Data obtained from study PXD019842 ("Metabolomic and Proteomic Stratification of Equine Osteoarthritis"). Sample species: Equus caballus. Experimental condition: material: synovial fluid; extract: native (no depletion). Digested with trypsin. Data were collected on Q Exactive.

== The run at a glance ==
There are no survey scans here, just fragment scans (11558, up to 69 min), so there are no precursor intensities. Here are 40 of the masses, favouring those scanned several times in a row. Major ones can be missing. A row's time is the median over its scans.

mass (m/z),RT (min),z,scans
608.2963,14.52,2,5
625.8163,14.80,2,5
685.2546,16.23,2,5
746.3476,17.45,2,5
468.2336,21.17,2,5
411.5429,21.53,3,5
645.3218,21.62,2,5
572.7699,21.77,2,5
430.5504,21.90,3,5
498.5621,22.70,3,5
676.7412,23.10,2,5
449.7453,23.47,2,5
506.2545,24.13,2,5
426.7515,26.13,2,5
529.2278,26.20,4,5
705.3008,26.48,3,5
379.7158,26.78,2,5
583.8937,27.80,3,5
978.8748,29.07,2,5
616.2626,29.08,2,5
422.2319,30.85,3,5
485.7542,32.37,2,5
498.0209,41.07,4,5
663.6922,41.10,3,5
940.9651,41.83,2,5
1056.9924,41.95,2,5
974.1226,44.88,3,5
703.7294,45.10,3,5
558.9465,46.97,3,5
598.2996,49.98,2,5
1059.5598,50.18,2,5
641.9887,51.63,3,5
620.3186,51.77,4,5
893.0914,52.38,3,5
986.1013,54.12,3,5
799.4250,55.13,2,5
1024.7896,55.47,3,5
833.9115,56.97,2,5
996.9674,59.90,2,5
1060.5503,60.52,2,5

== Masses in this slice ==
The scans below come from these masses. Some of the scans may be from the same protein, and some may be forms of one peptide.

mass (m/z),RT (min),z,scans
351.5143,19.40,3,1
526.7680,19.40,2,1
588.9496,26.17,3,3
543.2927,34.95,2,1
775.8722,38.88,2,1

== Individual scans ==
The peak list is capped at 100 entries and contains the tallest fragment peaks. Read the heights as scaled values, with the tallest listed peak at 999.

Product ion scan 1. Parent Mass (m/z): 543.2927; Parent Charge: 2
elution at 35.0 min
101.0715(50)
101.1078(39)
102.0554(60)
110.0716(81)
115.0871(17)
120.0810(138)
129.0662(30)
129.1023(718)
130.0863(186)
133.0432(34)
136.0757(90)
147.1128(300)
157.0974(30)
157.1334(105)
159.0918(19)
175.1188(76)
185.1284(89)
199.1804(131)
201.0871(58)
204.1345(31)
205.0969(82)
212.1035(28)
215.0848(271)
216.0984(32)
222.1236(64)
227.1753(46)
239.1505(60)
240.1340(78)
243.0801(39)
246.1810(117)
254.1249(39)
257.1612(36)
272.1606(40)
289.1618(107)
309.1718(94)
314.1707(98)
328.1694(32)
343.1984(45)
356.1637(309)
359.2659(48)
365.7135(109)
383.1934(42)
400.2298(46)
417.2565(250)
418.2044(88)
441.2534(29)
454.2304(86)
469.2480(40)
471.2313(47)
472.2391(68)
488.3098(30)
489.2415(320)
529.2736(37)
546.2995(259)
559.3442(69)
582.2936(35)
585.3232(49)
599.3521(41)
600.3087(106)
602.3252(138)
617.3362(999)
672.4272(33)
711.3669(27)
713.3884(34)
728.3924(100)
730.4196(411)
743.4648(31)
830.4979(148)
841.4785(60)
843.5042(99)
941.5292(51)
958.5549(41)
Marked peaks: imm K 101.1078, imm E 102.0554, y1-H2O 129.1023, y1-NH3 130.0863, y1 147.1128, internal LA-CO 157.1334, internal LA 185.1284, internal LL-CO 199.1804, internal AE 201.0871, a2 215.0848, internal LL 227.1753, b2 243.0801, y5++ 309.1718, internal LAE 314.1707, a3 328.1694, b3 356.1637, y6++ 365.7135, y3-NH3 400.2298, y3 417.2565, a4 441.2534, b4 469.2480, internal AENR 471.2313, y4-NH3 529.2736, y4 546.2995, y5-NH3 600.3087, y5 617.3362, y6-NH3 713.3884, y6 730.4196, y7 843.5042
ID: C[Pyro-carbamidomethyl]VLLAENRK (likely, 75%); something unlisted (long shot, 25%)
Source protein: Plasminogen (PLG, A0A9L0SQ87), if the peptide is right

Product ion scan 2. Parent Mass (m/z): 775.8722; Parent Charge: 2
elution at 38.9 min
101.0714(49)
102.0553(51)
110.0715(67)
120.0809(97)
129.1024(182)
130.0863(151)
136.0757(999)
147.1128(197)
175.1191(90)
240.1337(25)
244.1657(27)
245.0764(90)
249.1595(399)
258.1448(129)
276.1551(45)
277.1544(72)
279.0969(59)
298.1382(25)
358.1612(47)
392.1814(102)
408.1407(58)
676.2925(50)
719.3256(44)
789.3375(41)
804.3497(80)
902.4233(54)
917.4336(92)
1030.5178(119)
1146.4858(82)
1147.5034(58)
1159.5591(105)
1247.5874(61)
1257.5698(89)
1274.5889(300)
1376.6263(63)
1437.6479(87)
Marked peaks: imm Q 101.0714, imm E 102.0553, y1-H2O 129.1024, y1-NH3 130.0863, imm Y 136.0757, y1 147.1128, internal DE 245.0764, a2 249.1595, b2 277.1544, internal YD 279.0969, y2 298.1382, internal DEL 358.1612, b3 392.1814, internal YDE 408.1407, y5 676.2925, y11++ 719.3256, y6 804.3497, y7 917.4336, y8 1030.5178, y9 1159.5591, y10-NH3 1257.5698, y10 1274.5889, y11 1437.6479
ID: LYDELLQSYQEK + a sodium ion in place of a proton (+21.982 Da) (site open) (very likely, 90%)
Source protein: Clusterin (CLU, Q29482)

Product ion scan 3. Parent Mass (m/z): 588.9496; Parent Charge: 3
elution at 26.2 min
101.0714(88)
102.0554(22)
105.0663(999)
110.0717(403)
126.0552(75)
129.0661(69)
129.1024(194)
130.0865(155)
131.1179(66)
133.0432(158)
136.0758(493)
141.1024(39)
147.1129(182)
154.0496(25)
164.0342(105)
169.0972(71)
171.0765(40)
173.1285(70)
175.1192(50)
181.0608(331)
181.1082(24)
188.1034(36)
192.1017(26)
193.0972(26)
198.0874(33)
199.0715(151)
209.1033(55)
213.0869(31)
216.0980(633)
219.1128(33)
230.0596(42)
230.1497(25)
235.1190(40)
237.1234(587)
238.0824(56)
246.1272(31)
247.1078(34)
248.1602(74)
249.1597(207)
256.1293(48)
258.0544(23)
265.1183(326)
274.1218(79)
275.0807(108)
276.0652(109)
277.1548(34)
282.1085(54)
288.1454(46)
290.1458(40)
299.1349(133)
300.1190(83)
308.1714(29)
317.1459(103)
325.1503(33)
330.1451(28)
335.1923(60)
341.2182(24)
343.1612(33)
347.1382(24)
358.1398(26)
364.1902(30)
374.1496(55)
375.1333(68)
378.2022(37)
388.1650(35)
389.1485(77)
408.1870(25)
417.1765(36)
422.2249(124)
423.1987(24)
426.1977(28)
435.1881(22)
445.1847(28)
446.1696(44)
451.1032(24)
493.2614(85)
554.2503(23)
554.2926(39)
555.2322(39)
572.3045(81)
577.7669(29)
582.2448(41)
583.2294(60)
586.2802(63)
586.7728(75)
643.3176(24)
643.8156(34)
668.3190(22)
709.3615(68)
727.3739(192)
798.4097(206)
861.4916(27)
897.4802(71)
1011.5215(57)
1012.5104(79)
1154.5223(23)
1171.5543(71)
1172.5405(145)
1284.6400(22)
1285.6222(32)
Marked peaks: imm Q 101.0714, imm H 110.0717, y1-H2O 129.1024, y1-NH3 130.0865, imm C(cam) 133.0432, imm Y 136.0758, internal PA-CO 141.1024, y1 147.1129, internal PA 169.0972, internal AH-CO 181.1082, a2 188.1034, b2-H2O 198.0874, b2-NH3 199.0715, internal AH 209.1033, b2 216.0980, y2-H2O 230.1497, internal HP 235.1190, internal TY-CO 237.1234, internal IC[Carbamidomethyl]-CO 246.1272, internal TY-H2O 247.1078, y2 248.1602, internal YI-CO 249.1597, internal PAS 256.1293, internal TY 265.1183, internal IC[Carbamidomethyl] 274.1218, internal C[Carbamidomethyl]N[Deamidated] 276.0652, internal YI 277.1548, b3-H2O 299.1349, b3-NH3 300.1190, internal VAH 308.1714, b3 317.1459, y3 335.1923, internal PASS 343.1612, y7++ 364.1902, internal C[Carbamidomethyl]N[Deamidated]V 375.1333, internal TYI 378.2022, internal IC[Carbamidomethyl]N[Deamidated] 389.1485, y4 422.2249, internal N[Deamidated]VAH 423.1987, internal C[Carbamidomethyl]N[Deamidated]VA 446.1696, y5 493.2614, y6-H2O 572.3045, y11-H2O++ 577.7669, y11++ 586.7728, y12++ 643.3176, y12++ 13C 643.8156, y7-H2O 709.3615, y7 727.3739, y8 798.4097, y9 897.4802, y10 1012.5104, y11-H2O 1154.5223, y11 1172.5405, y12 1285.6222
ID: SQTYIC[Carbamidomethyl]N[Deamidated]VAHPASSTK (likely, 70%); SQTYIC[Carbamidomethyl]NVAHPASSTK selected as M+1 (long shot, 15%)
The 1 Da shift has two readings: isotope or deamidation.
Source protein: Immunoglobulin heavy constant mu (IGHM, A0A5F5PLA4)

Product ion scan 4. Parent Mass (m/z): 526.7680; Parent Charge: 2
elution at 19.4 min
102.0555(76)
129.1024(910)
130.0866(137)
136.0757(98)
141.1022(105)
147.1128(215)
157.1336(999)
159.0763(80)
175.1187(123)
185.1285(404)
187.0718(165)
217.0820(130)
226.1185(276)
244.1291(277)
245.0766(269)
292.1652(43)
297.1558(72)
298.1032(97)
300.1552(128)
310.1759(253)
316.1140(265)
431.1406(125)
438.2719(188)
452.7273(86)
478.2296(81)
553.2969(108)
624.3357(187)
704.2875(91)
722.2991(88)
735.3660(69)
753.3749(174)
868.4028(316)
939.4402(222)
Marked peaks: imm E 102.0555, y1-H2O 129.1024, y1-NH3 130.0866, imm Y 136.0757, y1 147.1128, a2 157.1336, internal AD-CO 159.0763, b2 185.1285, internal AD 187.0718, internal DE-CO 217.0820, internal DK 244.1291, internal DE 245.0766, y2-H2O 292.1652, internal ADE-H2O 298.1032, b3 300.1552, y2 310.1759, internal ADE 316.1140, internal DEAD 431.1406, y3 438.2719, internal ADKY 478.2296, y4 553.2969, y5 624.3357, y6-H2O 735.3660, y6 753.3749, y7 868.4028, y8 939.4402
ID: LADEADKYK (near certain, 99%)
Source protein: Fibrinogen C-terminal domain-containing protein (A0A3Q2HCW6)

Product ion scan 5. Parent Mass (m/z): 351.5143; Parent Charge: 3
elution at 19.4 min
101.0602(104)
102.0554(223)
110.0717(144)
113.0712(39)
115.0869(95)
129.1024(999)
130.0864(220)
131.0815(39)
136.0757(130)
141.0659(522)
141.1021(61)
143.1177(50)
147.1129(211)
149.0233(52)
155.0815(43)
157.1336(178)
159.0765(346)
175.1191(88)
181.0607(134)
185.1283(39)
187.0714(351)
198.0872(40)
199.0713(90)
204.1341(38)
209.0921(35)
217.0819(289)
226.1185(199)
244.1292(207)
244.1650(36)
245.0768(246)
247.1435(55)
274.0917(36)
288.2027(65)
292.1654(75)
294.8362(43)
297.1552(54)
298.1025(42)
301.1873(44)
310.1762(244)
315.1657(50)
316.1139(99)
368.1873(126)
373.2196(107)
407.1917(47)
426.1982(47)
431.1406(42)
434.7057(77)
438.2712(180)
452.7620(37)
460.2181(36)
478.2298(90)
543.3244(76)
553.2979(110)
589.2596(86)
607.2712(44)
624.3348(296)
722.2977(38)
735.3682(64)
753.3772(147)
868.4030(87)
Same neutral mass as scan 4, in a different charge state and at about the same time. Recurring here: that scan's b2, y1, y2, y3, y4, y5, y6 and y7.
Marked peaks: imm E 102.0554, y1-H2O 129.1024, y1-NH3 130.0864, imm Y 136.0757, y1 147.1129, a2 157.1336, b2 185.1283, y2-H2O 292.1654, internal ADE-H2O 298.1025, y2 310.1762, internal ADK 315.1657, internal ADE 316.1139, y6-H2O++ 368.1873, internal DKY 407.1917, internal DEAD 431.1406, y7++ 434.7057, y3 438.2712, internal ADKY 478.2298, y4 553.2979, y5 624.3348, y6-H2O 735.3682, y6 753.3772, y7 868.4030
ID: LADEADKYK (near certain, 99%)
Source protein: Fibrinogen C-terminal domain-containing protein (A0A3Q2HCW6)

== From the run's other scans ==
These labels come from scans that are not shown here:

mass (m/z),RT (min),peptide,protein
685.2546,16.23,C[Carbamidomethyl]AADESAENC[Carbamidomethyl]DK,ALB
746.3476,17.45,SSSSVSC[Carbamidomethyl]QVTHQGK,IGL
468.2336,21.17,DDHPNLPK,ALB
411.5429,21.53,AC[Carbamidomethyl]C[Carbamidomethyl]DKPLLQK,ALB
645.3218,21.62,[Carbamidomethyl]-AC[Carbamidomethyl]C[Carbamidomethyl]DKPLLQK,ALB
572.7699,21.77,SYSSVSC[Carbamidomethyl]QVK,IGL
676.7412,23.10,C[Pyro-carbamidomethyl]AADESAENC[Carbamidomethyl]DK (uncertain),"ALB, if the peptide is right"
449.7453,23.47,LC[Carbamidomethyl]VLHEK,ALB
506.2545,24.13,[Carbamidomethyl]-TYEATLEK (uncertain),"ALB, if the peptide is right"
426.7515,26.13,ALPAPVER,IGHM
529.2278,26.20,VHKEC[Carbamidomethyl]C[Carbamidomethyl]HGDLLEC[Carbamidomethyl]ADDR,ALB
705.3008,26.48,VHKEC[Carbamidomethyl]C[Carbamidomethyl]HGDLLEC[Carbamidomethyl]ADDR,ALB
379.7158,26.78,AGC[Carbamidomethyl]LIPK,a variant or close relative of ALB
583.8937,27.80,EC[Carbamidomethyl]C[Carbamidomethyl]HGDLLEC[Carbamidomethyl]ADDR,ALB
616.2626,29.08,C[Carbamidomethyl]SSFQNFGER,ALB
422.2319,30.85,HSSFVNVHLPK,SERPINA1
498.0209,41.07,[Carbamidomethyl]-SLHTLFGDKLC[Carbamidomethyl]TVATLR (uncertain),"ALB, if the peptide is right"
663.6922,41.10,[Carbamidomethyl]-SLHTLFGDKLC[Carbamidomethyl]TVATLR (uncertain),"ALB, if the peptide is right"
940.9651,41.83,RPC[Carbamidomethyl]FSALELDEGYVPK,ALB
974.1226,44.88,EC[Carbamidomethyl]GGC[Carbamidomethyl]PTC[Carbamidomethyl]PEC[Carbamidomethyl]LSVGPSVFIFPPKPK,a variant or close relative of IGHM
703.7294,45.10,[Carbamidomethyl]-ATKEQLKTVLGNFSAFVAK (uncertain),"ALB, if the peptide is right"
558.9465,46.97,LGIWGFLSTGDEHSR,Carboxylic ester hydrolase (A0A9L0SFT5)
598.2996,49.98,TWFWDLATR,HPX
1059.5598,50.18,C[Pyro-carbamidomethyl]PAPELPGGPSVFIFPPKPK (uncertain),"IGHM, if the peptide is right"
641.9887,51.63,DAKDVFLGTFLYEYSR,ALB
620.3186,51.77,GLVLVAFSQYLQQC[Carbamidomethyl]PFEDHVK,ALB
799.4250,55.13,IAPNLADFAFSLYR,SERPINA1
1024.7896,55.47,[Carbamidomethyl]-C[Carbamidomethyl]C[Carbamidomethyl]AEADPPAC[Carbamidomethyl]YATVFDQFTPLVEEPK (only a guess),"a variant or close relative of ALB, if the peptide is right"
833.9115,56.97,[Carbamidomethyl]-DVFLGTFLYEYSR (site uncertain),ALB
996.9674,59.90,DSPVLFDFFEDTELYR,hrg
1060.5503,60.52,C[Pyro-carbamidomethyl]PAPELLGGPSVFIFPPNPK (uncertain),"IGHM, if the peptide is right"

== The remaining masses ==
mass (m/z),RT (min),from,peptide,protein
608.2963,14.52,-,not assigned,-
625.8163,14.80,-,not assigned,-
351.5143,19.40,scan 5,LADEADKYK,Fibrinogen C-terminal domain-containing protein (A0A3Q2HCW6)
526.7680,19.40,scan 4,LADEADKYK,Fibrinogen C-terminal domain-containing protein (A0A3Q2HCW6)
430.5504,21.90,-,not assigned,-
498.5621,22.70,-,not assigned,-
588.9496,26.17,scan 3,SQTYIC[Carbamidomethyl]N[Deamidated]VAHPASSTK (uncertain),IGHM
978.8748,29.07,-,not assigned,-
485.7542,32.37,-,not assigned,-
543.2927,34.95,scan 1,C[Pyro-carbamidomethyl]VLLAENRK (uncertain),"PLG, if the peptide is right"
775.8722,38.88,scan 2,LYDELLQSYQEK with a sodium ion in place of a proton (+21.982 Da) (unlocalised),CLU
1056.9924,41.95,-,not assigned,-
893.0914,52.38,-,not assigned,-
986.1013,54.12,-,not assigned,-